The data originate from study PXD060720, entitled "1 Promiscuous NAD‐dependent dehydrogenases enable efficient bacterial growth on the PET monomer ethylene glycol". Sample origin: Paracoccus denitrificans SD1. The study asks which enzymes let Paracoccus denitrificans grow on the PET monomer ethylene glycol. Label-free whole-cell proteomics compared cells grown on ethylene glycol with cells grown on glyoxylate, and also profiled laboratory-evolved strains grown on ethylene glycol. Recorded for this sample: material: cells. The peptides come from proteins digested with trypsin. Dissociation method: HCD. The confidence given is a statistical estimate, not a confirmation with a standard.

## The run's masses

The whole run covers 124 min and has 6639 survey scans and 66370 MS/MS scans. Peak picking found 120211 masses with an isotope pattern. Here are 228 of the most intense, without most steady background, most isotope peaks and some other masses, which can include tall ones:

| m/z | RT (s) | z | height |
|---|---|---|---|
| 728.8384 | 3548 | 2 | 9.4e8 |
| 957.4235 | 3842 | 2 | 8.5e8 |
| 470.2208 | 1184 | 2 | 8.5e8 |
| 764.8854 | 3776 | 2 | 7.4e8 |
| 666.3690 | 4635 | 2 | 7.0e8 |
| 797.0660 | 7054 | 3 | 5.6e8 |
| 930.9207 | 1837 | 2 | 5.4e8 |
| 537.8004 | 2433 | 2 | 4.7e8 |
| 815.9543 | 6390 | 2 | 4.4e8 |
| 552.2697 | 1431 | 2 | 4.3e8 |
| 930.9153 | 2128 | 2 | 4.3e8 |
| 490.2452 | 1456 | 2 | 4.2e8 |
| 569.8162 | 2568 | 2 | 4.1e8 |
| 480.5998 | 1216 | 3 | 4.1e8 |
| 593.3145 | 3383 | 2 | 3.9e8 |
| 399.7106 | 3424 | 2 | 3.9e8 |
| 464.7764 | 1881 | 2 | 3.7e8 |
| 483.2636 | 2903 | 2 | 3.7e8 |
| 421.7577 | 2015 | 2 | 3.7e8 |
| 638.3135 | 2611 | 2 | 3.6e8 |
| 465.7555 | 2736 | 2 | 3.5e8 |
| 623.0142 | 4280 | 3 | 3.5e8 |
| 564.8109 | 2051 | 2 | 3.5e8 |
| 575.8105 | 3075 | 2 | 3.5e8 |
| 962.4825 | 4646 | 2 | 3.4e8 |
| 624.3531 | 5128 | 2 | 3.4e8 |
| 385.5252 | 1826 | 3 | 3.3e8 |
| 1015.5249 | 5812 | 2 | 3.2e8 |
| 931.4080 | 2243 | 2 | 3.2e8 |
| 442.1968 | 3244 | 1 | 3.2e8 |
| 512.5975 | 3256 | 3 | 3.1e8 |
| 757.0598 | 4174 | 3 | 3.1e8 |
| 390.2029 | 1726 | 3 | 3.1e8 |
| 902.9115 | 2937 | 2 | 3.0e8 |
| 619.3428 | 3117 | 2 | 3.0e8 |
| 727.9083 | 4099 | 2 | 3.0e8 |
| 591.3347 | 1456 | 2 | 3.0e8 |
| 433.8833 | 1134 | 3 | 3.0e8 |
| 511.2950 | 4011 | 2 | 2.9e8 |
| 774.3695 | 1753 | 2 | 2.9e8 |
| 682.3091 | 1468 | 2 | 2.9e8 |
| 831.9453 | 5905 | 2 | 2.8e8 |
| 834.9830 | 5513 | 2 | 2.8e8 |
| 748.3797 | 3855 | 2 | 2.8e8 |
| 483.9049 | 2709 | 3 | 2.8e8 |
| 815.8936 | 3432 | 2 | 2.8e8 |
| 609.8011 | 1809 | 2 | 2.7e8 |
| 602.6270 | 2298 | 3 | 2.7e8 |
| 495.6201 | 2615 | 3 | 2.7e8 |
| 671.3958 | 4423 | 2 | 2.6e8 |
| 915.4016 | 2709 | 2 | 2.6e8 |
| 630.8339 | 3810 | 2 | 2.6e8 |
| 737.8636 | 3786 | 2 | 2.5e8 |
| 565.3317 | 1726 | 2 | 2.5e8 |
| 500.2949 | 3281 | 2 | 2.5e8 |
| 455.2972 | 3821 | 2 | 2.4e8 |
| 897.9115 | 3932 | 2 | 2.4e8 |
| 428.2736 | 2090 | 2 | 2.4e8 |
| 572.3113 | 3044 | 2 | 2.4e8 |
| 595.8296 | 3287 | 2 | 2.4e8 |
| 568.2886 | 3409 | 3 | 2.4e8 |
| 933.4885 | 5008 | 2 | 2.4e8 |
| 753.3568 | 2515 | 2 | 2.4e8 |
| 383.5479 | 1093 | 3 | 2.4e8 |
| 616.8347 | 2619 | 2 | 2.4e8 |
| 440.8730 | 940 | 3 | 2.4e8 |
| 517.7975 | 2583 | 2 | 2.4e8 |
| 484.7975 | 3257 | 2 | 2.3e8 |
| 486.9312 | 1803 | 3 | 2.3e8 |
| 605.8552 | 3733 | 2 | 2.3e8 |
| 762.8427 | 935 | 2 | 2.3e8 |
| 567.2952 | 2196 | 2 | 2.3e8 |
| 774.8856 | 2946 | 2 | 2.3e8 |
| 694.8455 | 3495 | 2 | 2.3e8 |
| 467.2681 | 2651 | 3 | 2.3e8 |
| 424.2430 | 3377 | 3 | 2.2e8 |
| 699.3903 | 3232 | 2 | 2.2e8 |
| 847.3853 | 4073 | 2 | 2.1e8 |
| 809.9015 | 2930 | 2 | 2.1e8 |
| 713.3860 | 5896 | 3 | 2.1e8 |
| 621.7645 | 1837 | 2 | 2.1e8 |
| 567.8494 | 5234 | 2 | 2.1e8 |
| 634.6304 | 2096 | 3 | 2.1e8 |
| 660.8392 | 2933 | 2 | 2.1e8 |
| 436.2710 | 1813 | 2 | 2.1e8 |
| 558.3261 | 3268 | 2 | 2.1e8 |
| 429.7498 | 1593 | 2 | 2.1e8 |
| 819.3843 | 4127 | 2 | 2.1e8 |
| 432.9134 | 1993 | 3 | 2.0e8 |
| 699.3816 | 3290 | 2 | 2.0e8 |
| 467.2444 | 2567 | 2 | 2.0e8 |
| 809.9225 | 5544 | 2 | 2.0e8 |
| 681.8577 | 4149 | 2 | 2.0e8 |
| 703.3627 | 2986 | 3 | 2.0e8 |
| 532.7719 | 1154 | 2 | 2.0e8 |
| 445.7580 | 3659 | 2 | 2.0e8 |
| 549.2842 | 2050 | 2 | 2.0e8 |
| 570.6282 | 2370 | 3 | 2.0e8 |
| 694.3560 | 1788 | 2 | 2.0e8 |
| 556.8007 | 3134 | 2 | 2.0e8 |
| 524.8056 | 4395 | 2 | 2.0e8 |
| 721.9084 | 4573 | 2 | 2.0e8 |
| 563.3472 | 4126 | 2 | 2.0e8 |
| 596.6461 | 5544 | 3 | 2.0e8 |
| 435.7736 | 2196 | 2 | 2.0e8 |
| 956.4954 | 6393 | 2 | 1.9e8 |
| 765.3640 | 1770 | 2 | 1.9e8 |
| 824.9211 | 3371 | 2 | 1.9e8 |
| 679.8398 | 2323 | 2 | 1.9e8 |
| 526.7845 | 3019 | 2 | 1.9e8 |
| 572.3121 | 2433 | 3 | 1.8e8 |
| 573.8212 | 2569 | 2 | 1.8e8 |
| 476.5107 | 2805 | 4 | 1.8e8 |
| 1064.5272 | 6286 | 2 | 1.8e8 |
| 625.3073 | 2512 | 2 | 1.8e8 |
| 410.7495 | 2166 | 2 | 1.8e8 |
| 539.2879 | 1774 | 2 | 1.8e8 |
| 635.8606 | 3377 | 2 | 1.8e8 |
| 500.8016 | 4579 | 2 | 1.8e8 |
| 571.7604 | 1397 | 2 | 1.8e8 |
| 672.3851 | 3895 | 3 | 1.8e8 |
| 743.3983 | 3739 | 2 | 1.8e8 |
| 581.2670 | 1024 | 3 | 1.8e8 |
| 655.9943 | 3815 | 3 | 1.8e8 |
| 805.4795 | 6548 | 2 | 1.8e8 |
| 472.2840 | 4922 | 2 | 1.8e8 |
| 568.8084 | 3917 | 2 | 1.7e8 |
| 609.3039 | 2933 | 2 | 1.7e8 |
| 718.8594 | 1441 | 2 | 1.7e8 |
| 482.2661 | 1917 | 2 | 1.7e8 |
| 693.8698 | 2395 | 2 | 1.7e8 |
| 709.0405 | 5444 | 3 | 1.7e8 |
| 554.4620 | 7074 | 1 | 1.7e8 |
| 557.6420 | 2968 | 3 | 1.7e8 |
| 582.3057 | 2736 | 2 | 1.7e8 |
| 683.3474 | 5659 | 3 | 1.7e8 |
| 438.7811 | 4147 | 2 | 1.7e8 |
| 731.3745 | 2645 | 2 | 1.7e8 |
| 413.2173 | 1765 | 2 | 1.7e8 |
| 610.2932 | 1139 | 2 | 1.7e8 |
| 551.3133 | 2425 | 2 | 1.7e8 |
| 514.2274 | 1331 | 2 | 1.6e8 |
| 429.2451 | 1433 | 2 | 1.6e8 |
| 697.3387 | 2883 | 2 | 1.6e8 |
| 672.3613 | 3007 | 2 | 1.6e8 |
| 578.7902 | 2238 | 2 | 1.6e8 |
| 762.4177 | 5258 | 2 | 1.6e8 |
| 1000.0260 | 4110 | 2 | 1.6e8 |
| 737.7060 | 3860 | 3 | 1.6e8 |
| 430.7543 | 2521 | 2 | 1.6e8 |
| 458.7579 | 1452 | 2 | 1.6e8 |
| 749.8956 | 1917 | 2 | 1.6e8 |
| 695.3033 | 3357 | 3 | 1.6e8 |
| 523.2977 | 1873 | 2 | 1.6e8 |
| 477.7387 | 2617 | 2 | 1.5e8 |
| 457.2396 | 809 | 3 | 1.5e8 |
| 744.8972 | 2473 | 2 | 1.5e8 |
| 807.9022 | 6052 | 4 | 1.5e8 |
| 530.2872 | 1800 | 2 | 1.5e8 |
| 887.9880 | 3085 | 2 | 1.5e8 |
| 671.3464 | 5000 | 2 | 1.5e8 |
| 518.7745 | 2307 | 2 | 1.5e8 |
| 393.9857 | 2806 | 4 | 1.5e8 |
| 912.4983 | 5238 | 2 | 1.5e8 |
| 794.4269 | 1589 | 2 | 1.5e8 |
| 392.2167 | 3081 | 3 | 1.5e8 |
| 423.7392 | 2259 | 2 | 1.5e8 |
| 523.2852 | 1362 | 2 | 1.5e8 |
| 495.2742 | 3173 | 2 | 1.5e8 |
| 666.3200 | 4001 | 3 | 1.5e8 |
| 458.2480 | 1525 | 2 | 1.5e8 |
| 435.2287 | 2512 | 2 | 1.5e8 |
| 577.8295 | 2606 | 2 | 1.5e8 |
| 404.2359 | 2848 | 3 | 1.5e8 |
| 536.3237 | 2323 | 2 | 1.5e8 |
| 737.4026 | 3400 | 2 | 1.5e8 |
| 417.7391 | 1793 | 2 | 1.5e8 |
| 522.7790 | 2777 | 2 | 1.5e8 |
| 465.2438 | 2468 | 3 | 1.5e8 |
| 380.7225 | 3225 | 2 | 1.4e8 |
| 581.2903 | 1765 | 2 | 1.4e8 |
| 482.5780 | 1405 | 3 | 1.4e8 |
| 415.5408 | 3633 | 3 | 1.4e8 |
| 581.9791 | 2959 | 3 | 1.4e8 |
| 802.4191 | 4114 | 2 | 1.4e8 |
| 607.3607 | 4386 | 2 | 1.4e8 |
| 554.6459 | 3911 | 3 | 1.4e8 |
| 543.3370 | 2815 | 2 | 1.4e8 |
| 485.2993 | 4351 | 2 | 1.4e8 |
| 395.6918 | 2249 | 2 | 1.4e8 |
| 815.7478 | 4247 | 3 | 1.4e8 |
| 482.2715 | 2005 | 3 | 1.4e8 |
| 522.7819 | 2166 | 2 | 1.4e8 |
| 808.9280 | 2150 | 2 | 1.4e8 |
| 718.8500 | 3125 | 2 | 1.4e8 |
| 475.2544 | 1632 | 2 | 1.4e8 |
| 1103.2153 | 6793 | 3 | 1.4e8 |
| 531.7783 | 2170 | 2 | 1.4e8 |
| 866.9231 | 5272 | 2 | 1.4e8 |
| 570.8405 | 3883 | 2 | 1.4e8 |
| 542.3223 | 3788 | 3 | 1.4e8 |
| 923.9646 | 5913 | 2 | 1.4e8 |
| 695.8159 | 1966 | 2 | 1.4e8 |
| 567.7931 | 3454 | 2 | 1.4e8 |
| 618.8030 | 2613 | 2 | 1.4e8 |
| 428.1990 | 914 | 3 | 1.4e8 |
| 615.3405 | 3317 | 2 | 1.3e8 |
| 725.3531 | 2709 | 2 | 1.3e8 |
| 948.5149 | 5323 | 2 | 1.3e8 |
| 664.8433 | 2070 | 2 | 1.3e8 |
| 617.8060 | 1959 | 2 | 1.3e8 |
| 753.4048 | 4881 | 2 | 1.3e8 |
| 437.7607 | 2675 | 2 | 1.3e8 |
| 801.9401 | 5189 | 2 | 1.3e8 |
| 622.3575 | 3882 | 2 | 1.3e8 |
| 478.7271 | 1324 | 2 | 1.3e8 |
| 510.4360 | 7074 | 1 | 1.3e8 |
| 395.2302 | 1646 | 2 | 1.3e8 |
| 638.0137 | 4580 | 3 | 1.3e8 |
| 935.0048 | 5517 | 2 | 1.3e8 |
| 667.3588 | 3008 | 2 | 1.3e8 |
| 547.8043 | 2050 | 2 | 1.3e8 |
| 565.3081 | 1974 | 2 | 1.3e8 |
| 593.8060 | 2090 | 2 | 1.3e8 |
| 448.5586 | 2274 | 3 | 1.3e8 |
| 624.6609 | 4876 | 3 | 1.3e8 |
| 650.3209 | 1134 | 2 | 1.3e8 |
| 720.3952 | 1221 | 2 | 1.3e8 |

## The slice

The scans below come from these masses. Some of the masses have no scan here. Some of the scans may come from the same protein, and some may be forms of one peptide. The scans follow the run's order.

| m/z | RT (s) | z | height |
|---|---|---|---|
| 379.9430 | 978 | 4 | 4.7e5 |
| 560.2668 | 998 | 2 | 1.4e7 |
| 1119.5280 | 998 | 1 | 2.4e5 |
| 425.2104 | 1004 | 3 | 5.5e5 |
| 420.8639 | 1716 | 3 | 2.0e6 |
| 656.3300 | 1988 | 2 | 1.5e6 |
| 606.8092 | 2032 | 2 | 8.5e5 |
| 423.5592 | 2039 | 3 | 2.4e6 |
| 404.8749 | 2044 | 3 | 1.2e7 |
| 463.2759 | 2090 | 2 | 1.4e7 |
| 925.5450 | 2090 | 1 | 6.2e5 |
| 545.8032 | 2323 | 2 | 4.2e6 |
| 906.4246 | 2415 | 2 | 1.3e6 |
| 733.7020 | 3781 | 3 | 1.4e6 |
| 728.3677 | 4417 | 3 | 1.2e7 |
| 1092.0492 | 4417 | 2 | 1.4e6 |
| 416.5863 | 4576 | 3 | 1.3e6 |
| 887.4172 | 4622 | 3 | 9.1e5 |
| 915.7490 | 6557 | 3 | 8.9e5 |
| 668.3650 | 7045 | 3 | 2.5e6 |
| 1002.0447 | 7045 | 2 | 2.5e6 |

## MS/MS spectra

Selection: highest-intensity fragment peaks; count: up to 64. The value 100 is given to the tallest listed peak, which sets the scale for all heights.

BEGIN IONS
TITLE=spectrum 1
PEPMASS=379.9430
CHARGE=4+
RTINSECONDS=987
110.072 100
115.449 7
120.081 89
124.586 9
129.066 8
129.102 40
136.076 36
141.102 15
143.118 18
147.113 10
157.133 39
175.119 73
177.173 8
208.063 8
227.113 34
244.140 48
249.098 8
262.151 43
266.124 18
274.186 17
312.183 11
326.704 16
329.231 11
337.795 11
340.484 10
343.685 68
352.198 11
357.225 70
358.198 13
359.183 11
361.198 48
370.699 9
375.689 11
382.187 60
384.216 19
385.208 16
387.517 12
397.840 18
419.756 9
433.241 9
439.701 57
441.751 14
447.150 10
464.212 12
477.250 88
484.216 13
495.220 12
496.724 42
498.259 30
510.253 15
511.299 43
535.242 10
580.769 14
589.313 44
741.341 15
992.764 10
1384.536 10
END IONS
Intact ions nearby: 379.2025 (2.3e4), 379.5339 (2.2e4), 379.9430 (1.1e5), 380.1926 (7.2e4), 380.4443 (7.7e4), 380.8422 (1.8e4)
Matched peaks:
m/z 175.12: y1 +R
m/z 361.20: y2 +W
m/z 498.26: y3 +H
m/z 741.34: y5 +QD
m/z 439.70: y6(2+) +H
m/z 580.77: y9(2+) +PGQ
m/z 387.52: y9(3+)
m/z 477.25: y11(3+) +RL
m/z 244.14: b2 +SR
m/z 357.23: b3 +L
m/z 511.30: b5 +PG
m/z 510.25: b9(2+)
m/z 495.22: y7-17(2+)
m/z 227.11: b2-17
m/z 329.23: a3
m/z 375.69: precursor-17(4+)
m/z 266.12: internal QH
m/z 110.07: immonium H
Best match: SRLPGQHQDHWR (secure, 99%)
Source protein: Hsp33 protein (Pden_2573, A1B566)

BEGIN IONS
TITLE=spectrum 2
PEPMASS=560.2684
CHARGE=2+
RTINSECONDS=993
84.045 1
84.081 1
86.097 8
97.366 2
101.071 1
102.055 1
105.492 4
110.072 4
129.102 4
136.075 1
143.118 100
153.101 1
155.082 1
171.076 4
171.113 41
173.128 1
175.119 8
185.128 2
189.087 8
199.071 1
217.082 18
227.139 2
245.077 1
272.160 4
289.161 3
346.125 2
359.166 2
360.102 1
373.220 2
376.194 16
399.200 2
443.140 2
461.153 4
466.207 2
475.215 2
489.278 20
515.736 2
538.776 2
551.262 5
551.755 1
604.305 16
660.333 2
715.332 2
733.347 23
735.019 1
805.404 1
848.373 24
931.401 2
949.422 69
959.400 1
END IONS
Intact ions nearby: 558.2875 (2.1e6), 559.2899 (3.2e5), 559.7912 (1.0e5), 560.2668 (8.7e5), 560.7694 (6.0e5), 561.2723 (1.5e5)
Matched peaks:
m/z 175.12: y1 +R
m/z 289.16: y2 +N
m/z 376.19: y3 +S
m/z 489.28: y4 +L
m/z 604.31: y5 +D
m/z 733.35: y6 +E
m/z 848.37: y7 +D
m/z 949.42: y8 +T
m/z 475.22: y8(2+)
m/z 171.11: b2 +AV
m/z 272.16: b3 +T
m/z 359.17: y3-17
m/z 715.33: y6-18
m/z 466.21: y8-18(2+)
m/z 153.10: b2-18
m/z 143.12: a2
m/z 551.26: precursor-18(2+)
m/z 551.76: precursor-17(2+)
m/z 189.09: internal TD-28
m/z 199.07: internal TD-18
m/z 217.08: internal TD
m/z 245.08: internal DE
m/z 346.13: internal TDE
m/z 360.10: internal DED
m/z 461.15: internal TDED
m/z 84.05: immonium E-18
m/z 86.10: immonium L/I
m/z 102.06: immonium E
Best match: AVTDEDLSNR (secure, 99%)
Source protein: Phospho-2-dehydro-3-deoxyheptonate aldolase (Pden_3934, A1B906)

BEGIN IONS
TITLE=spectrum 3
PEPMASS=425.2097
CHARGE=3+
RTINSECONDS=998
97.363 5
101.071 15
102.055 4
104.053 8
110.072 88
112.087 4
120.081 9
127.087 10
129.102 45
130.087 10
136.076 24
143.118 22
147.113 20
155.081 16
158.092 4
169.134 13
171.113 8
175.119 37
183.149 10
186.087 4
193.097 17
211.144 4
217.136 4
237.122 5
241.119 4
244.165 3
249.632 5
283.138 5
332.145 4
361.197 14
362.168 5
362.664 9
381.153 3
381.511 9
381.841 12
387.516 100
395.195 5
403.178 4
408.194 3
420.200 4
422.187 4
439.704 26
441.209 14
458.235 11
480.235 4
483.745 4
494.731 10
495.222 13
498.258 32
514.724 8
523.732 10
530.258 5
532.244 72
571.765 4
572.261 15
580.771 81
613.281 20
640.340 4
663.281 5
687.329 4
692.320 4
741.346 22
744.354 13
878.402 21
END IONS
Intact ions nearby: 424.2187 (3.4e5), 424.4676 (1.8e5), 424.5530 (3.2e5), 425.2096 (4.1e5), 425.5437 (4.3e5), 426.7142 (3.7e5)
Compared with scan 1, this peptide measures about 243.14 Da lighter. Shared peaks include scan 1's y1, y2, y3, y5, y6(2+), y9(2+) and y9(3+).
Matched peaks:
m/z 175.12: y1 +R
m/z 361.20: y2 +W
m/z 498.26: y3 +H
m/z 249.63: y3(2+)
m/z 613.28: y4 +D
m/z 741.35: y5 +Q
m/z 878.40: y6 +H
m/z 439.70: y6(2+)
m/z 532.24: y8(2+) +GQ
m/z 580.77: y9(2+) +P
m/z 387.52: y9(3+)
m/z 211.14: b2 +LP
m/z 158.09: y1-17
m/z 241.12: y3-17(2+)
m/z 362.17: y5-18(2+)
m/z 362.66: y5-17(2+)
m/z 494.73: y7-18(2+)
m/z 495.22: y7-17(2+)
m/z 523.73: y8-17(2+)
m/z 571.77: y9-18(2+)
m/z 572.26: y9-17(2+)
m/z 183.15: a2
m/z 127.09: internal PG-28
m/z 155.08: internal PG
m/z 186.09: internal GQ
m/z 283.14: internal PGQ
m/z 381.15: internal HQD
m/z 420.20: internal PGQH
m/z 663.28: internal PGQHQD
m/z 101.07: immonium Q
m/z 110.07: immonium H
m/z 112.09: immonium R-17
Best match: LPGQHQDHWR (secure, 99%)
Source protein: Hsp33 protein (Pden_2573, A1B566)

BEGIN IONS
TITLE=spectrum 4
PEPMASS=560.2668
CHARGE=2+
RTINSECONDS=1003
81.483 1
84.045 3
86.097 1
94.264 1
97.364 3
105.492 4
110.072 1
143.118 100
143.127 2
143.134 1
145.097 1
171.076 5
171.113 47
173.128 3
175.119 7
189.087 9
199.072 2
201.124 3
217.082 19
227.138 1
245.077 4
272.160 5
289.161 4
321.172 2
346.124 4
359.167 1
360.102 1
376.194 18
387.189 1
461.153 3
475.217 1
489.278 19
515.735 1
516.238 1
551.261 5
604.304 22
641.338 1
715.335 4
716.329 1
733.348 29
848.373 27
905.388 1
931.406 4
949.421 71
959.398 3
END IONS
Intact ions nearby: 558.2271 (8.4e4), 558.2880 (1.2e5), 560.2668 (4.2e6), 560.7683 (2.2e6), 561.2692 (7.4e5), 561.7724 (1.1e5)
Same precursor as scan 2 and at about the same time. Recurring here: scan 2's y2, y3, y4, y5, y6, y7, y8 and y8(2+).
Matched peaks:
m/z 175.12: y1 +R
m/z 289.16: y2 +N
m/z 376.19: y3 +S
m/z 489.28: y4 +L
m/z 604.30: y5 +D
m/z 733.35: y6 +E
m/z 848.37: y7 +D
m/z 949.42: y8 +T
m/z 475.22: y8(2+)
m/z 171.11: b2 +AV
m/z 272.16: b3 +T
m/z 387.19: b4 +D
m/z 359.17: y3-17
m/z 715.34: y6-18
m/z 931.41: y8-18
m/z 143.12: a2
m/z 551.26: precursor-18(2+)
m/z 173.13: internal VT-28
m/z 189.09: internal TD-28
m/z 199.07: internal TD-18
m/z 201.12: internal VT
m/z 217.08: internal TD
m/z 245.08: internal DE
m/z 346.12: internal TDE
m/z 360.10: internal DED
m/z 461.15: internal TDED
m/z 84.05: immonium E-18
m/z 86.10: immonium L/I
Best match: AVTDEDLSNR (secure, 99%)
Source protein: Phospho-2-dehydro-3-deoxyheptonate aldolase (Pden_3934, A1B906)

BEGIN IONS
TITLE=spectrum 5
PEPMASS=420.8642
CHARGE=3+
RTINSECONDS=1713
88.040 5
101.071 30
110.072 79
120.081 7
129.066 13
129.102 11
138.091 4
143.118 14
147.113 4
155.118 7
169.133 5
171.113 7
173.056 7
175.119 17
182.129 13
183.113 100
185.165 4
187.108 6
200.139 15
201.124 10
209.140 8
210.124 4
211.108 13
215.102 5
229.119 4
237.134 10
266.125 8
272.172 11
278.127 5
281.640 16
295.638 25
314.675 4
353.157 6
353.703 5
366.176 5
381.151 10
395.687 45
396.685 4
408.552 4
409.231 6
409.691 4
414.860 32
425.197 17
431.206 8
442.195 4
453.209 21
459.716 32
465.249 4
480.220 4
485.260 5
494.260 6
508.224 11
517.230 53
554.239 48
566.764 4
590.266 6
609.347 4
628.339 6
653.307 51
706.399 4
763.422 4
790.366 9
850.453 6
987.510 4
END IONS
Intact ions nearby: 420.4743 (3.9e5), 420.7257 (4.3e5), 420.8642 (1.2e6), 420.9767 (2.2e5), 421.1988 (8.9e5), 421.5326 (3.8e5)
Matched peaks:
m/z 175.12: y1 +R
m/z 278.13: y2 +C
m/z 425.20: y3 +F
m/z 554.24: y4 +E
m/z 653.31: y5 +V
m/z 790.37: y6 +H
m/z 395.69: y6(2+)
m/z 431.21: y7(2+) +A
m/z 459.72: y8(2+) +G
m/z 517.23: y9(2+) +D
m/z 566.76: y10(2+) +V
m/z 508.22: y9-18(2+)
m/z 210.12: b2-18
m/z 211.11: b2-17
m/z 453.21: b5-18
m/z 590.27: b6-18
m/z 295.64: b6-18(2+)
m/z 409.69: b8-18(2+)
m/z 101.07: a1
m/z 200.14: a2
m/z 414.86: precursor-18(3+)
m/z 173.06: internal DG
m/z 187.11: internal VD-28
m/z 201.12: internal VE-28
m/z 209.14: internal HV-28
m/z 215.10: internal VD
m/z 229.12: internal VE
m/z 237.13: internal HV
m/z 266.13: internal GAH
m/z 366.18: internal HVE
m/z 381.15: internal DGAH
m/z 88.04: immonium D
m/z 110.07: immonium H
m/z 120.08: immonium F
Best match: QVDGAHVEFCR (probable, 90%)
Source protein: Phospho-2-dehydro-3-deoxyheptonate aldolase (Pden_3934, A1B906)
Probable co-eluting peptide: GAVDLHVHSGPSLHPR, 4+, precursor 420.48. Ions: b2 129.07, y2 272.17, y3 409.23, y5 609.35, y6 706.40, y7 763.42, y8 850.45, y9 987.51

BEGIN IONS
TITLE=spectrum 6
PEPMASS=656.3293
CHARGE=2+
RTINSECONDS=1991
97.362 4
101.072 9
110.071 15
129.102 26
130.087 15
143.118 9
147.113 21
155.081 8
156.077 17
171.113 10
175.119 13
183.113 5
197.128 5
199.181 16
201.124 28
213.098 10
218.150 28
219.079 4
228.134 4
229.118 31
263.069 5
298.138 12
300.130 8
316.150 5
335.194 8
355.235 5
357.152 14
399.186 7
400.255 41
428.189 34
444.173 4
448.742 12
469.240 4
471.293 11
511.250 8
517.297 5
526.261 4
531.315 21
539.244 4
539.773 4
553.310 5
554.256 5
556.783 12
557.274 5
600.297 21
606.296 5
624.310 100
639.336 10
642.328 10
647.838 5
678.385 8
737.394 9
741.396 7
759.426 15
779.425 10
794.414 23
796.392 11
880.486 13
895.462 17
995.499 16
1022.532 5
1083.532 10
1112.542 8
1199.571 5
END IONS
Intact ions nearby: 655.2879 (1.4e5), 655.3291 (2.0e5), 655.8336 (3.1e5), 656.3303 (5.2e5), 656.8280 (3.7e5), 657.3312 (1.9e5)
Matched peaks:
m/z 156.08: y1 +H
m/z 213.10: y2 +G
m/z 300.13: y3 +S
m/z 357.15: y4 +G
m/z 428.19: y5 +A
m/z 624.31: y7 +PV
m/z 737.39: y8 +L
m/z 794.41: y9 +G
m/z 895.46: y10 +T
m/z 1083.53: y12 +ST
m/z 229.12: b2 +ID
m/z 316.15: b3 +S
m/z 606.30: y7-18
m/z 298.14: b3-18
m/z 399.19: b4-18
m/z 201.12: a2
m/z 143.12: internal GL-28
m/z 171.11: internal GL
m/z 197.13: internal PV
m/z 228.13: internal VAG
m/z 469.24: internal PVAGSG
m/z 110.07: immonium H
Best match: IDSTTGLPVAGSGH (secure, 99%)
Source protein: Phospho-2-dehydro-3-deoxyheptonate aldolase (Pden_3934, A1B906)

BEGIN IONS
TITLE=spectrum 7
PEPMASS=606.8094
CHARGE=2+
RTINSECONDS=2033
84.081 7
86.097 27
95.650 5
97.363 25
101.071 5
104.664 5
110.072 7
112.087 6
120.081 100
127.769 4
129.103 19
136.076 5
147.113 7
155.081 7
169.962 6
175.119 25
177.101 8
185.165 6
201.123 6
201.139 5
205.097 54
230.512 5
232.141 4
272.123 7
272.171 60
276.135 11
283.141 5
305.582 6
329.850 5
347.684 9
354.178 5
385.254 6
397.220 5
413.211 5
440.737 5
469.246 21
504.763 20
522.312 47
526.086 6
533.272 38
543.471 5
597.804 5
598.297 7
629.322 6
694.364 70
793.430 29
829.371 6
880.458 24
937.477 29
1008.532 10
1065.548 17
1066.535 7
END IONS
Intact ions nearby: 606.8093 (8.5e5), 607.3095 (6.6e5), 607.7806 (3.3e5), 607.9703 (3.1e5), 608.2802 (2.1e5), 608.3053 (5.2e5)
Matched peaks:
m/z 175.12: y1 +R
m/z 272.17: y2 +P
m/z 385.25: y3 +L
m/z 522.31: y4 +H
m/z 694.36: y6 +GD
m/z 347.68: y6(2+)
m/z 793.43: y7 +V
m/z 397.22: y7(2+)
m/z 880.46: y8 +S
m/z 440.74: y8(2+)
m/z 937.48: y9 +G
m/z 469.25: y9(2+)
m/z 1008.53: y10 +A
m/z 504.76: y10(2+)
m/z 1065.55: y11 +G
m/z 533.27: y11(2+)
m/z 205.10: b2 +FG
m/z 276.14: b3 +A
m/z 177.10: a2
m/z 597.80: precursor-18(2+)
m/z 598.30: precursor-17(2+)
m/z 272.12: internal VGD
m/z 86.10: immonium L/I
m/z 110.07: immonium H
m/z 112.09: immonium R-17
m/z 120.08: immonium F
Best match: FGAGSVGDHLPR (secure, 99%)
Source protein: Phospho-2-dehydro-3-deoxyheptonate aldolase (Pden_3934, A1B906)

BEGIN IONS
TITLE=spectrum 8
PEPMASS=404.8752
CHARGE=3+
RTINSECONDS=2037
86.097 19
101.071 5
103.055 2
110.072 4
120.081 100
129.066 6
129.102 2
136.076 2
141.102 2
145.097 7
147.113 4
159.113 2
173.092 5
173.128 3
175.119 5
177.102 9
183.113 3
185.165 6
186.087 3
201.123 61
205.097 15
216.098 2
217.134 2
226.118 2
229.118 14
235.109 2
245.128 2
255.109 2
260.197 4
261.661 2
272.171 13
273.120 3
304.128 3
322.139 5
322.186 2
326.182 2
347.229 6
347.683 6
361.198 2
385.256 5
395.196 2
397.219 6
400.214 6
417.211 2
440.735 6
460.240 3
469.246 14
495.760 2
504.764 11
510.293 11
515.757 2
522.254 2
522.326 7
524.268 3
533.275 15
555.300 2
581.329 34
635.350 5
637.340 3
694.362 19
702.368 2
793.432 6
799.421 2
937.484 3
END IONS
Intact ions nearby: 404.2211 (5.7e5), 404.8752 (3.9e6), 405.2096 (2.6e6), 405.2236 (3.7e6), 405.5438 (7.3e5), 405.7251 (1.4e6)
The same neutral mass as scan 7, in a different charge state and at about the same time. Shared peaks include that scan's y6(2+), y7, y7(2+), y8(2+), y9, y9(2+), y10(2+) and y11(2+).
Matched peaks:
m/z 175.12: y1 +R
m/z 272.17: y2 +P
m/z 385.26: y3 +L
m/z 261.66: y4(2+) +H
m/z 637.34: y5 +D
m/z 694.36: y6 +G
m/z 347.68: y6(2+)
m/z 793.43: y7 +V
m/z 397.22: y7(2+)
m/z 440.74: y8(2+) +S
m/z 937.48: y9 +G
m/z 469.25: y9(2+)
m/z 504.76: y10(2+) +A
m/z 533.28: y11(2+) +G
m/z 205.10: b2 +FG
m/z 460.24: y9-18(2+)
m/z 495.76: y10-18(2+)
m/z 524.27: y11-18(2+)
m/z 177.10: a2
m/z 101.07: internal GA-28
m/z 129.07: internal GA
m/z 186.09: internal GAG
m/z 216.10: internal AGS
m/z 273.12: internal GAGS
m/z 86.10: immonium L/I
m/z 110.07: immonium H
m/z 120.08: immonium F
Best match: FGAGSVGDHLPR (secure, 99%)
Source protein: Phospho-2-dehydro-3-deoxyheptonate aldolase (Pden_3934, A1B906)
Probable co-eluting peptide: LVEAPFTAHAR, 3+, precursor 404.56. Ions: b5 510.29, y5 555.30, y6 702.37, y7 799.42

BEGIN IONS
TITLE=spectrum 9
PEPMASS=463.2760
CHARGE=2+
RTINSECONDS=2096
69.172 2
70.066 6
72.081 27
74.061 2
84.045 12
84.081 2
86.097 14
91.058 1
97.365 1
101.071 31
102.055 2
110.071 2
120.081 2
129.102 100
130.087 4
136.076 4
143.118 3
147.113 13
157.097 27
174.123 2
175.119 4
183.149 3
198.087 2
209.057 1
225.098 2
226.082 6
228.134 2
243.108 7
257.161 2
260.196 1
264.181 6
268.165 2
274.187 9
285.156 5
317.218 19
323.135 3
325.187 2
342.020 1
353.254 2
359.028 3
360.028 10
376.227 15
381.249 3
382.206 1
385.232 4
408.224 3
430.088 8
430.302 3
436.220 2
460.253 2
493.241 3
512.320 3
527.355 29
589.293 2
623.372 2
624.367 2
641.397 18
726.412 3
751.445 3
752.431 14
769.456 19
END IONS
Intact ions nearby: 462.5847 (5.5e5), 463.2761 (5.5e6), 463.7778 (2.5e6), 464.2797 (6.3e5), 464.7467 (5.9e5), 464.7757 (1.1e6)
Matched peaks:
m/z 147.11: y1 +K
m/z 260.20: y2 +L
m/z 317.22: y3 +G
m/z 430.30: y4 +I
m/z 527.36: y5 +P
m/z 264.18: y5(2+)
m/z 641.40: y6 +N
m/z 769.46: y7 +Q
m/z 385.23: y7(2+)
m/z 157.10: b2 +GV
m/z 285.16: b3 +Q
m/z 130.09: y1-17
m/z 624.37: y6-17
m/z 752.43: y7-17
m/z 129.10: a2
m/z 257.16: a3
m/z 228.13: internal VQ
m/z 243.11: internal QN
m/z 268.17: internal PIG
m/z 325.19: internal NPI
m/z 381.25: internal PIGL
m/z 382.21: internal NPIG
m/z 70.07: immonium P
m/z 72.08: immonium V
m/z 84.05: immonium Q-17
m/z 84.08: immonium K-17
m/z 86.10: immonium L/I
m/z 101.07: immonium Q
Best match: GVQNPIGLK (secure, 99%)
Source protein: Phospho-2-dehydro-3-deoxyheptonate aldolase (Pden_3934, A1B906)
Probable co-eluting peptide: LREIVDAEADVR, 3+, precursor 462.58. Ions: y1 175.12, y2 274.19, y4 460.25, b4 512.32, y5 589.29, b6 726.41

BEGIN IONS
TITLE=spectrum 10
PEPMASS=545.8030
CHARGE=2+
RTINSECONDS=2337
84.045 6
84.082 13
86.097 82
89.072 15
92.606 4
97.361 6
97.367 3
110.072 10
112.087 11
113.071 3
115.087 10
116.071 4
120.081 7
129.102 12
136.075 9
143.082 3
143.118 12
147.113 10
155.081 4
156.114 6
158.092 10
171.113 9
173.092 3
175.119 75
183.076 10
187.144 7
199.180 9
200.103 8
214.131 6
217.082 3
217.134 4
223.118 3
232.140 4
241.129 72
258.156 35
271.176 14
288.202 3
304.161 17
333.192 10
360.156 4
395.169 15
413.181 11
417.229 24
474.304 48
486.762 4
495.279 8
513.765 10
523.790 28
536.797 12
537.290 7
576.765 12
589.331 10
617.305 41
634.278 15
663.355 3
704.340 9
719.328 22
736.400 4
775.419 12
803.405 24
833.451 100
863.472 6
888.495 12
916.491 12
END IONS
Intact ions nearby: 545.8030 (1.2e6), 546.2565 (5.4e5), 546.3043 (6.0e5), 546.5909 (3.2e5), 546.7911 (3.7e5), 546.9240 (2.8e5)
Matched peaks:
m/z 175.12: y1 +R
m/z 288.20: y2 +L
m/z 474.30: y4 +SV
m/z 589.33: y5 +D
m/z 736.40: y6 +F
m/z 833.45: y7 +P
m/z 417.23: y7(2+)
m/z 495.28: y8(2+) +R
m/z 258.16: b2 +TR
m/z 617.31: b5 +PFD
m/z 704.34: b6 +S
m/z 803.41: b7 +V
m/z 916.49: b8 +L
m/z 158.09: y1-17
m/z 271.18: y2-17
m/z 486.76: y8-17(2+)
m/z 241.13: b2-17
m/z 888.50: a8
m/z 536.80: precursor-18(2+)
m/z 537.29: precursor-17(2+)
m/z 360.16: internal PFD
m/z 86.10: immonium L/I
m/z 112.09: immonium R-17
m/z 120.08: immonium F
Best match: TRPFDSVLR (secure, 99%)
Source protein: Phospho-2-dehydro-3-deoxyheptonate aldolase (Pden_3934, A1B906)

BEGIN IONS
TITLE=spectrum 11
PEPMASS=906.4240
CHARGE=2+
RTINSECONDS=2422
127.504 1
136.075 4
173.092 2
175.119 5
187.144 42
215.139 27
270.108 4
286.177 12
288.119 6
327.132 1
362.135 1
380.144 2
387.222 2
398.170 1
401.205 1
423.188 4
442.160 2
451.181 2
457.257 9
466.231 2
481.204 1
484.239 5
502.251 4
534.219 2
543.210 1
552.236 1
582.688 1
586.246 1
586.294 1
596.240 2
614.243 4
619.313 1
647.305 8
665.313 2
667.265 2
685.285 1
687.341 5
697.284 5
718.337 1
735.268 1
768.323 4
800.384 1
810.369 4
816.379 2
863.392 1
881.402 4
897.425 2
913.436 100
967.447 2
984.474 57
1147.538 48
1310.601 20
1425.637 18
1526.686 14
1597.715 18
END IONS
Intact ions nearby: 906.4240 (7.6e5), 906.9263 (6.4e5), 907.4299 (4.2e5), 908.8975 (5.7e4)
Matched peaks:
m/z 175.12: y1 +R
m/z 457.26: y5
m/z 586.29: y6 +E
m/z 687.34: y7 +T
m/z 816.38: y8 +E
m/z 913.44: y9 +P
m/z 984.47: y10 +A
m/z 1147.54: y11 +Y
m/z 1310.60: y12 +Y
m/z 1425.64: y13 +D
m/z 1526.69: y14 +T
m/z 1597.72: y15 +A
m/z 215.14: b2 +TI
m/z 286.18: b3 +A
m/z 387.22: b4 +T
m/z 502.25: b5 +D
m/z 665.31: b6 +Y
m/z 967.45: y10-17
m/z 484.24: b5-18
m/z 647.31: b6-18
m/z 810.37: b7-18
m/z 881.40: b8-18
m/z 187.14: a2
m/z 897.43: precursor-18(2+)
m/z 173.09: internal AT
m/z 270.11: internal ATD-18
m/z 288.12: internal ATD
m/z 327.13: internal YY
m/z 362.14: internal TDY-18
m/z 380.14: internal TDY
m/z 398.17: internal YYA
m/z 401.21: internal IATD
m/z 442.16: internal DYY
m/z 451.18: internal ATDY
m/z 543.21: internal TDYY
m/z 136.08: immonium Y
Best match: TIATDYYAPETEGGPAR (secure, 99%)
Source protein: Hsp33 protein (Pden_2573, A1B566)

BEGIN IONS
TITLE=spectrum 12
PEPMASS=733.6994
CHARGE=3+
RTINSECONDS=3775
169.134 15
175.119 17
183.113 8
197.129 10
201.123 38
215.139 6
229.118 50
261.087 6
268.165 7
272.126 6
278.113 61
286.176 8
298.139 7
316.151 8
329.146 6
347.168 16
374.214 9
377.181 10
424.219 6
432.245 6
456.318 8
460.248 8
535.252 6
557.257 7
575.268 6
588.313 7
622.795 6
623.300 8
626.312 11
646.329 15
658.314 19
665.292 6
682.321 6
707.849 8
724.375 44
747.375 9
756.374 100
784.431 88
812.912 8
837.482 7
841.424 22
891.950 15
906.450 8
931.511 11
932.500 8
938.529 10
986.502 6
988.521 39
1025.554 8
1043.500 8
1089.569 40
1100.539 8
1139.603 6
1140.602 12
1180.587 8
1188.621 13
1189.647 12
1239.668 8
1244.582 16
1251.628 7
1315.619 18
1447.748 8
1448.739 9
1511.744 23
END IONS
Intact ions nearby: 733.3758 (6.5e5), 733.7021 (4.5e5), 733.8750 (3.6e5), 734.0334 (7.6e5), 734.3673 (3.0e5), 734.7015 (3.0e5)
Compared with scan 6, this peptide measures about 887.43 Da heavier. The peaks in common include that scan's b2 and b3. Moved by the same mass: scan 6's y1 to 1043.50 (y8 here), y2 to 1100.54 (y9 here), y4 to 1244.58 (y11 here), y5 to 1315.62 (y12 here), y7 to 1511.74 (y14 here).
Matched peaks:
m/z 175.12: y1 +R
m/z 347.17: y3 +GD
m/z 460.25: y4 +I
m/z 646.33: y5 +W
m/z 906.45: y7 +M(ox)I
m/z 1043.50: y8 +H
m/z 1100.54: y9 +G
m/z 1244.58: y11 +GS
m/z 622.80: y11(2+)
m/z 1315.62: y12 +A
m/z 658.31: y12(2+)
m/z 707.85: y13(2+) +V
m/z 1511.74: y14 +P
m/z 756.37: y14(2+)
m/z 812.91: y15(2+) +L
m/z 841.42: y16(2+) +G
m/z 891.95: y17(2+) +T
m/z 229.12: b2 +ID
m/z 316.15: b3 +S
m/z 575.27: b6 +TTG
m/z 1180.59: y11-64
m/z 1251.63: y12-64
m/z 626.31: y12-64(2+)
m/z 1447.75: y14-64
m/z 724.38: y14-64(2+)
m/z 747.38: y14-18(2+)
m/z 298.14: b3-18
m/z 557.26: b6-18
m/z 201.12: a2
m/z 169.13: internal PV-28
m/z 197.13: internal PV
m/z 268.17: internal GLP
m/z 623.30: y11(2+)+i
Best match: IDSTTGLPVAGSGHM(ox)IWIGDR (secure, 99%)
Source protein: Phospho-2-dehydro-3-deoxyheptonate aldolase (Pden_3934, A1B906)
Probable co-eluting peptide: YNVTGFPVVDAAGR, 2+, precursor 733.37. Ions: b2 278.11, y4 374.21, b3 377.18, b5 535.25, y6 588.31, b6 682.32, y8 784.43, y10 988.52, y11 1089.57

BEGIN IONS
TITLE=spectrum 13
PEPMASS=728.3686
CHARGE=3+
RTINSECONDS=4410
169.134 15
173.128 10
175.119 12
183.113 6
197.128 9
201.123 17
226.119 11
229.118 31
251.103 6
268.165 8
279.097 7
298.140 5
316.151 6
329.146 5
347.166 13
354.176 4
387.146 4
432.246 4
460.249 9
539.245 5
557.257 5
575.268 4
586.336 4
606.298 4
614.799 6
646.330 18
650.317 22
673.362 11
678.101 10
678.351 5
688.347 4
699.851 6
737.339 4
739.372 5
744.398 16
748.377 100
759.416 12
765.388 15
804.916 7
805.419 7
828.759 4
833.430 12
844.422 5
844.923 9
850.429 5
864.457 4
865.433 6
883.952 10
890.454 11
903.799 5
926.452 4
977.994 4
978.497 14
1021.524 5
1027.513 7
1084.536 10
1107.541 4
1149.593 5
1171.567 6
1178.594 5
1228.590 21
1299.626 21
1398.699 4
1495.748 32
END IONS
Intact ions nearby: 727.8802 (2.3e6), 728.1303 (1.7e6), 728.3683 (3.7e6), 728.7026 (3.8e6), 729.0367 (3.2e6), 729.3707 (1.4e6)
Compared with scan 12, this peptide measures about 15.99 Da lighter. Shared peaks include that scan's b2, b3, b6, y1, y3, y4 and y5. Shifted by that mass, divided by the ion's charge: that scan's y7 to 890.45, y8 to 1027.51, y9 to 1084.54, y11 to 1228.59, y11(2+) to 614.80.
Matched peaks:
m/z 175.12: y1 +R
m/z 347.17: y3 +GD
m/z 460.25: y4 +I
m/z 646.33: y5 +W
m/z 759.42: y6 +I
m/z 890.45: y7 +M
m/z 1027.51: y8 +H
m/z 1084.54: y9 +G
m/z 1171.57: y10 +S
m/z 1228.59: y11 +G
m/z 614.80: y11(2+)
m/z 1299.63: y12 +A
m/z 650.32: y12(2+)
m/z 1398.70: y13 +V
m/z 699.85: y13(2+)
m/z 1495.75: y14 +P
m/z 748.38: y14(2+)
m/z 804.92: y15(2+) +L
m/z 833.43: y16(2+) +G
m/z 883.95: y17(2+) +T
m/z 977.99: y19(2+) +ST
m/z 229.12: b2 +ID
m/z 316.15: b3 +S
m/z 575.27: b6 +TTG
m/z 688.35: b7 +L
m/z 739.37: y14-18(2+)
m/z 298.14: b3-18
m/z 557.26: b6-18
m/z 201.12: a2
m/z 169.13: internal PV-28
m/z 197.13: internal PV
m/z 268.17: internal GLP
m/z 805.42: y15(2+)+i
Best match: IDSTTGLPVAGSGHMIWIGDR (secure, 99%)
Source protein: Phospho-2-dehydro-3-deoxyheptonate aldolase (Pden_3934, A1B906)
Probable co-eluting peptide: DYAENVTADFGVR, 2+, precursor 728.84. Ions: b2 279.10, y7 765.39, y8 864.46, y9 978.50, y10 1107.54

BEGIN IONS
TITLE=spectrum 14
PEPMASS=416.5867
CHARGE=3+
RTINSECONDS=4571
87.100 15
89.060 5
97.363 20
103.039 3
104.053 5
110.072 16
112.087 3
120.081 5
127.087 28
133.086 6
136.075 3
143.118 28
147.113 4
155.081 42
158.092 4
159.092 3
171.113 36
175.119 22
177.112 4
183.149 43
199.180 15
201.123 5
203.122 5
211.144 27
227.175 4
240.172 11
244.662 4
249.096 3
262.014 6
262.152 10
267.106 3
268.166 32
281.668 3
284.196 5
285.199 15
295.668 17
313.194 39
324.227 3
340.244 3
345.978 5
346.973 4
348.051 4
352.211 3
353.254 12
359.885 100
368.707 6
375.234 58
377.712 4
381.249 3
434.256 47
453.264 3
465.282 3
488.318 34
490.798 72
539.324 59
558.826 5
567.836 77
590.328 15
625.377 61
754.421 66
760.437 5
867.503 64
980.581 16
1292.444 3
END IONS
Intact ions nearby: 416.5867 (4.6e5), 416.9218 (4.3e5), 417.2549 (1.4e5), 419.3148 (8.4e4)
Matched peaks:
m/z 175.12: y1 +R
m/z 262.15: y2 +S
m/z 375.23: y3 +L
m/z 488.32: y4 +I
m/z 244.66: y4(2+)
m/z 625.38: y5 +H
m/z 313.19: y5(2+)
m/z 754.42: y6 +E
m/z 377.71: y6(2+)
m/z 867.50: y7 +L
m/z 434.26: y7(2+)
m/z 980.58: y8 +L
m/z 490.80: y8(2+)
m/z 539.32: y9(2+) +P
m/z 359.89: y9(3+)
m/z 567.84: y10(2+) +G
m/z 171.11: b2 +LG
m/z 268.17: b3 +P
m/z 381.25: b4 +L
m/z 760.44: b7 +LEH
m/z 158.09: y1-17
m/z 368.71: y6-18(2+)
m/z 558.83: y10-18(2+)
m/z 143.12: a2
m/z 240.17: a3
m/z 353.25: a4
m/z 127.09: internal GP-28
m/z 155.08: internal GP
m/z 183.15: internal PL-28
m/z 199.18: internal LL-28
m/z 201.12: internal LS
m/z 211.14: internal PL
m/z 227.18: internal LL
m/z 249.10: internal EH-18
m/z 267.11: internal EH
m/z 324.23: internal PLL
m/z 590.33: internal PLLEH
m/z 110.07: immonium H
m/z 112.09: immonium R-17
Best match: LGPLLEHILSR (secure, 99%)
Source protein: Hsp33 protein (Pden_2573, A1B566)

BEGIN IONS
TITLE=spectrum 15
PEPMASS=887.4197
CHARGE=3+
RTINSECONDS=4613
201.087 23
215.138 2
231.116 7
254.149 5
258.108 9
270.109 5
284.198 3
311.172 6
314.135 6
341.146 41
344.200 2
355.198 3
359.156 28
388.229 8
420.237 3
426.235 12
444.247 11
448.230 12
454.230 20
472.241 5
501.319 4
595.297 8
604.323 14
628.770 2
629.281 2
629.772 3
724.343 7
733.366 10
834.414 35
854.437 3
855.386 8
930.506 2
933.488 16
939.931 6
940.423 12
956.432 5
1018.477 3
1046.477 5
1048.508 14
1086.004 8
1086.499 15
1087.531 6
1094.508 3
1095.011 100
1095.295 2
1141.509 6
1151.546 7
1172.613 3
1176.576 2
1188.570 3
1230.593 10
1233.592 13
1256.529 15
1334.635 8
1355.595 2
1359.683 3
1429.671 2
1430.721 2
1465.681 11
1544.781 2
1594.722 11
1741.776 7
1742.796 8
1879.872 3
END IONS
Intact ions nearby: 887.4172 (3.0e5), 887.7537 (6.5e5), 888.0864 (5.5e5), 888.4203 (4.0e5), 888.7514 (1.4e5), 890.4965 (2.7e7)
Matched peaks:
m/z 388.23: y4
m/z 501.32: y5 +I
m/z 604.32: y6 +C
m/z 733.37: y7 +E
m/z 834.41: y8 +T
m/z 933.49: y9 +V
m/z 1048.51: y10 +D
m/z 1176.58: y11 +Q
m/z 1233.59: y12 +G
m/z 1334.64: y13 +T
m/z 1465.68: y14 +M
m/z 1594.72: y15 +E
m/z 1741.78: y16 +F
m/z 939.93: y17(2+) +H
m/z 1046.48: y20(2+) +GGV
m/z 1095.01: y21(2+) +P
m/z 1151.55: y22(2+) +I
m/z 1230.59: y24(2+) +GT
m/z 201.09: b2 +AE
m/z 258.11: b3 +G
m/z 359.16: b4 +T
m/z 472.24: b5 +I
m/z 724.34: y14-18(2+)
m/z 1086.00: y21-18(2+)
m/z 1086.50: y21-17(2+)
m/z 341.15: b4-18
m/z 454.23: b5-18
m/z 855.39: b17-18(2+)
m/z 444.25: a5
m/z 215.14: internal TI
m/z 311.17: internal PGGV
m/z 448.23: internal PGGVH
m/z 595.30: internal PGGVHF
Best match: AEGTIPGGVHFEMTGQDVTECIGGVR (probable, 90%)
Source protein: Phospho-2-dehydro-3-deoxyheptonate aldolase (Pden_3934, A1B906)

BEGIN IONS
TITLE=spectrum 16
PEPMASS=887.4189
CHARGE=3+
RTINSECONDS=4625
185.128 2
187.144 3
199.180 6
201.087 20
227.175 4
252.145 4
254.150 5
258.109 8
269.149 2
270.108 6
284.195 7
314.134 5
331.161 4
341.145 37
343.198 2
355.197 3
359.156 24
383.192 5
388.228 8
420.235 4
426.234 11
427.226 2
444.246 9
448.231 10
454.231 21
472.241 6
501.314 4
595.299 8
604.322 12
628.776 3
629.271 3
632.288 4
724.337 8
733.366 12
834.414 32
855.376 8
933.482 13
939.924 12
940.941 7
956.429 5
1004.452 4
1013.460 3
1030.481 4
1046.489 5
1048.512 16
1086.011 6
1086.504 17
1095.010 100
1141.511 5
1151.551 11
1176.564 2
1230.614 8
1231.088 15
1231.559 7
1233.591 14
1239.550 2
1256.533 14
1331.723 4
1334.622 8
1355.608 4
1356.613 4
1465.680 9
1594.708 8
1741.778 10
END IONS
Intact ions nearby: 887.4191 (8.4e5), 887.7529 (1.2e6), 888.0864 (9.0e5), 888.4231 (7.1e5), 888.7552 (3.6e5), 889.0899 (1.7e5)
The same precursor as scan 15 and at about the same time. Shared peaks include that scan's y13, y14, y15, y16, y17(2+), y20(2+), y21(2+) and y22(2+).
Matched peaks:
m/z 388.23: y4
m/z 501.31: y5 +I
m/z 604.32: y6 +C
m/z 733.37: y7 +E
m/z 834.41: y8 +T
m/z 933.48: y9 +V
m/z 1048.51: y10 +D
m/z 1176.56: y11 +Q
m/z 1233.59: y12 +G
m/z 1334.62: y13 +T
m/z 1465.68: y14 +M
m/z 1594.71: y15 +E
m/z 1741.78: y16 +F
m/z 939.92: y17(2+) +H
m/z 1046.49: y20(2+) +GGV
m/z 1095.01: y21(2+) +P
m/z 1151.55: y22(2+) +I
m/z 201.09: b2 +AE
m/z 258.11: b3 +G
m/z 359.16: b4 +T
m/z 472.24: b5 +I
m/z 724.34: y14-18(2+)
m/z 1086.01: y21-18(2+)
m/z 1086.50: y21-17(2+)
m/z 341.15: b4-18
m/z 454.23: b5-18
m/z 855.38: b17-18(2+)
m/z 331.16: a4
m/z 444.25: a5
m/z 448.23: internal PGGVH
m/z 595.30: internal PGGVHF
Best match: AEGTIPGGVHFEMTGQDVTECIGGVR (probable, 90%)
Source protein: Phospho-2-dehydro-3-deoxyheptonate aldolase (Pden_3934, A1B906)

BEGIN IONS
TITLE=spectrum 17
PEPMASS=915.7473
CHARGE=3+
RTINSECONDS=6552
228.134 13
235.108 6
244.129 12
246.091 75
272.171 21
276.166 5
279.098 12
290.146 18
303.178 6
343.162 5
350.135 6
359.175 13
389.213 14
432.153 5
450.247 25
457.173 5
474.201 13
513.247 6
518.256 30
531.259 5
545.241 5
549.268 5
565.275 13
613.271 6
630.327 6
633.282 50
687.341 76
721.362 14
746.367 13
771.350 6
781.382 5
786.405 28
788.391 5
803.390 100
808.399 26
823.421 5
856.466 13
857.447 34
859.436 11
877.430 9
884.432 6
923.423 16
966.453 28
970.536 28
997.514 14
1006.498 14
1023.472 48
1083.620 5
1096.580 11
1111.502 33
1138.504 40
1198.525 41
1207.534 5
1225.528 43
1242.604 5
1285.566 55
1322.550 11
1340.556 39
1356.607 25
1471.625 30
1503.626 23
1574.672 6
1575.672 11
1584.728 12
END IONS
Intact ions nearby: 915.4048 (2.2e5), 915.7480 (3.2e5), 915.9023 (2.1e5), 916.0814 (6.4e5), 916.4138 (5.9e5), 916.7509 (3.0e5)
Matched peaks: -
Best match: no peptide assigned

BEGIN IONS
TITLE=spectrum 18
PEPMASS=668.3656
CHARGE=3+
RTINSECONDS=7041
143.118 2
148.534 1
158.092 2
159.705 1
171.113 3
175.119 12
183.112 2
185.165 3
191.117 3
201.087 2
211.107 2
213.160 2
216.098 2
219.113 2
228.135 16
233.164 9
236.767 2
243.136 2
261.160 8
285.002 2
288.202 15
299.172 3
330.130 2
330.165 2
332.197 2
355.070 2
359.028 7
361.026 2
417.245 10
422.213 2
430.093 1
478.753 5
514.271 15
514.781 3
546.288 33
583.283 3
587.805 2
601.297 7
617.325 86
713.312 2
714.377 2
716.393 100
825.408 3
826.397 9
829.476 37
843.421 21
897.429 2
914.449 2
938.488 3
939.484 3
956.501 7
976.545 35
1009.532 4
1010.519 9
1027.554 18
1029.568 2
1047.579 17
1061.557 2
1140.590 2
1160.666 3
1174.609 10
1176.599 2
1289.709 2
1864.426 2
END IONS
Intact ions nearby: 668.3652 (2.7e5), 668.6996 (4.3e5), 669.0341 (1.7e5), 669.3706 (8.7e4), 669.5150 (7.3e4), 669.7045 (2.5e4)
Matched peaks:
m/z 175.12: y1 +R
m/z 288.20: y2 +L
m/z 417.25: y3 +E
m/z 546.29: y4 +E
m/z 617.33: y5 +A
m/z 716.39: y6 +V
m/z 829.48: y7 +L
m/z 976.55: y8 +F
m/z 1047.58: y9 +A
m/z 1160.67: y10 +L
m/z 1289.71: y11 +E
m/z 228.14: b2 +LN
m/z 299.17: b3 +A
m/z 601.30: b6 +SQS
m/z 714.38: b7 +L
m/z 843.42: b8 +E
m/z 956.50: b9 +L
m/z 1174.61: b11 +AF
m/z 158.09: y1-17
m/z 1029.57: y9-18
m/z 211.11: b2-17
m/z 583.28: b6-18
m/z 825.41: b8-18
m/z 826.40: b8-17
m/z 938.49: b9-18
m/z 939.48: b9-17
m/z 1009.53: b10-18
m/z 1010.52: b10-17
m/z 143.12: internal VA-28
m/z 171.11: internal VA
m/z 185.17: internal LV-28
m/z 191.12: internal AF-28
m/z 201.09: internal AE
m/z 213.16: internal LV
m/z 216.10: internal SQ
m/z 219.11: internal AF
m/z 233.16: internal FL-28
m/z 243.14: internal LE
m/z 261.16: internal FL
m/z 330.13: internal AEE
m/z 330.17: internal SLE
m/z 332.20: internal LAF
Best match: LNASQSLELAFLVAEELR (secure, 99%)
Source protein: Phospho-2-dehydro-3-deoxyheptonate aldolase (Pden_3934, A1B906)

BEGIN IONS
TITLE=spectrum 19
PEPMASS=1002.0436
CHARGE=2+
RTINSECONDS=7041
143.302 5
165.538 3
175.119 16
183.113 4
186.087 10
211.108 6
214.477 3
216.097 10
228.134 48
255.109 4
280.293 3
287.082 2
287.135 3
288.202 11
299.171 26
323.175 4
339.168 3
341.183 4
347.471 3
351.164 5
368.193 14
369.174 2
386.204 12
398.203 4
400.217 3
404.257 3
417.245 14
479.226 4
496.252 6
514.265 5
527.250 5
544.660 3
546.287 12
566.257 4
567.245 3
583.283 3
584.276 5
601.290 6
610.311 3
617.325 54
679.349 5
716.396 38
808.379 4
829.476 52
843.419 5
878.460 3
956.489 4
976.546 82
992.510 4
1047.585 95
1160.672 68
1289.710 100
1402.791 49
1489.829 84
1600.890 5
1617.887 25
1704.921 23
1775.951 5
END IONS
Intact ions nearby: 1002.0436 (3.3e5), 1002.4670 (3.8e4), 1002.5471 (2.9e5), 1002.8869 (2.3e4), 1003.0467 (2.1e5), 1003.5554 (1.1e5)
Same neutral mass as scan 18, in a different charge state and at about the same time. Shared peaks include that scan's y4, y5, y6, y7, y8, y9, y10 and y11.
Matched peaks:
m/z 175.12: y1 +R
m/z 288.20: y2 +L
m/z 417.25: y3 +E
m/z 546.29: y4 +E
m/z 617.33: y5 +A
m/z 716.40: y6 +V
m/z 829.48: y7 +L
m/z 976.55: y8 +F
m/z 1047.59: y9 +A
m/z 1160.67: y10 +L
m/z 1289.71: y11 +E
m/z 1402.79: y12 +L
m/z 1489.83: y13 +S
m/z 1617.89: y14 +Q
m/z 1704.92: y15 +S
m/z 1775.95: y16 +A
m/z 228.13: b2 +LN
m/z 299.17: b3 +A
m/z 386.20: b4 +S
m/z 514.27: b5 +Q
m/z 601.29: b6 +S
m/z 843.42: b8 +LE
m/z 400.22: y3-17
m/z 211.11: b2-17
m/z 368.19: b4-18
m/z 369.17: b4-17
m/z 496.25: b5-18
m/z 583.28: b6-18
m/z 186.09: internal NA
m/z 216.10: internal SQ
m/z 287.14: internal ASQ
Best match: LNASQSLELAFLVAEELR (secure, 99%)
Source protein: Phospho-2-dehydro-3-deoxyheptonate aldolase (Pden_3934, A1B906)

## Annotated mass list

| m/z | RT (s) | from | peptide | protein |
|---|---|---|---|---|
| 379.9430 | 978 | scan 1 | SRLPGQHQDHWR | Hsp33 protein (A1B566) |
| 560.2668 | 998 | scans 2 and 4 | AVTDEDLSNR | Phospho-2-dehydro-3-deoxyheptonate aldolase (A1B906) |
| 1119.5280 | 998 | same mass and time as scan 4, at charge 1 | AVTDEDLSNR | Phospho-2-dehydro-3-deoxyheptonate aldolase (A1B906) |
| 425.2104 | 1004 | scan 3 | LPGQHQDHWR | Hsp33 protein (A1B566) |
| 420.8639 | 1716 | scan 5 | QVDGAHVEFCR | Phospho-2-dehydro-3-deoxyheptonate aldolase (A1B906) |
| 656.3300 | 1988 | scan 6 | IDSTTGLPVAGSGH | Phospho-2-dehydro-3-deoxyheptonate aldolase (A1B906) |
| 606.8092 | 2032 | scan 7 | FGAGSVGDHLPR | Phospho-2-dehydro-3-deoxyheptonate aldolase (A1B906) |
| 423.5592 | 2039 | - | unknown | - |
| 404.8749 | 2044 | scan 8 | FGAGSVGDHLPR | Phospho-2-dehydro-3-deoxyheptonate aldolase (A1B906) |
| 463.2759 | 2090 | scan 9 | GVQNPIGLK | Phospho-2-dehydro-3-deoxyheptonate aldolase (A1B906) |
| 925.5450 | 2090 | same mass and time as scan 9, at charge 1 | GVQNPIGLK | Phospho-2-dehydro-3-deoxyheptonate aldolase (A1B906) |
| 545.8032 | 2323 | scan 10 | TRPFDSVLR | Phospho-2-dehydro-3-deoxyheptonate aldolase (A1B906) |
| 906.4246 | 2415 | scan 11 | TIATDYYAPETEGGPAR | Hsp33 protein (A1B566) |
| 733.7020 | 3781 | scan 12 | IDSTTGLPVAGSGHM(ox)IWIGDR | Phospho-2-dehydro-3-deoxyheptonate aldolase (A1B906) |
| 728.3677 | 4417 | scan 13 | IDSTTGLPVAGSGHMIWIGDR | Phospho-2-dehydro-3-deoxyheptonate aldolase (A1B906) |
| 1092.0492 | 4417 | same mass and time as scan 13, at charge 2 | IDSTTGLPVAGSGHMIWIGDR | Phospho-2-dehydro-3-deoxyheptonate aldolase (A1B906) |
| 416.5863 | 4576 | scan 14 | LGPLLEHILSR | Hsp33 protein (A1B566) |
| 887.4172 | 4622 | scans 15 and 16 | AEGTIPGGVHFEMTGQDVTECIGGVR | Phospho-2-dehydro-3-deoxyheptonate aldolase (A1B906) |
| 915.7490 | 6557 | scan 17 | unknown | - |
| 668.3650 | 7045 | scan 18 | LNASQSLELAFLVAEELR | Phospho-2-dehydro-3-deoxyheptonate aldolase (A1B906) |
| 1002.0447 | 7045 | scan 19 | LNASQSLELAFLVAEELR | Phospho-2-dehydro-3-deoxyheptonate aldolase (A1B906) |

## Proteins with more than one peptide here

- Scans 1, 3, 11 and 14: 4 peptides of Hsp33 protein (Pden_2573, A1B566). These scans cover residues 30-40, 83-99 and 175-186 of its 341 residues.
- Scans 2, 4, 5, 6, 7, 8, 9, 10, 12, 13, 15, 16, 18 and 19: 9 peptides of Phospho-2-dehydro-3-deoxyheptonate aldolase (Pden_3934, A1B906). These scans cover residues 269-289, 292-311, 343-354, 386-394, 405-440 and 449-466 of its 480 residues.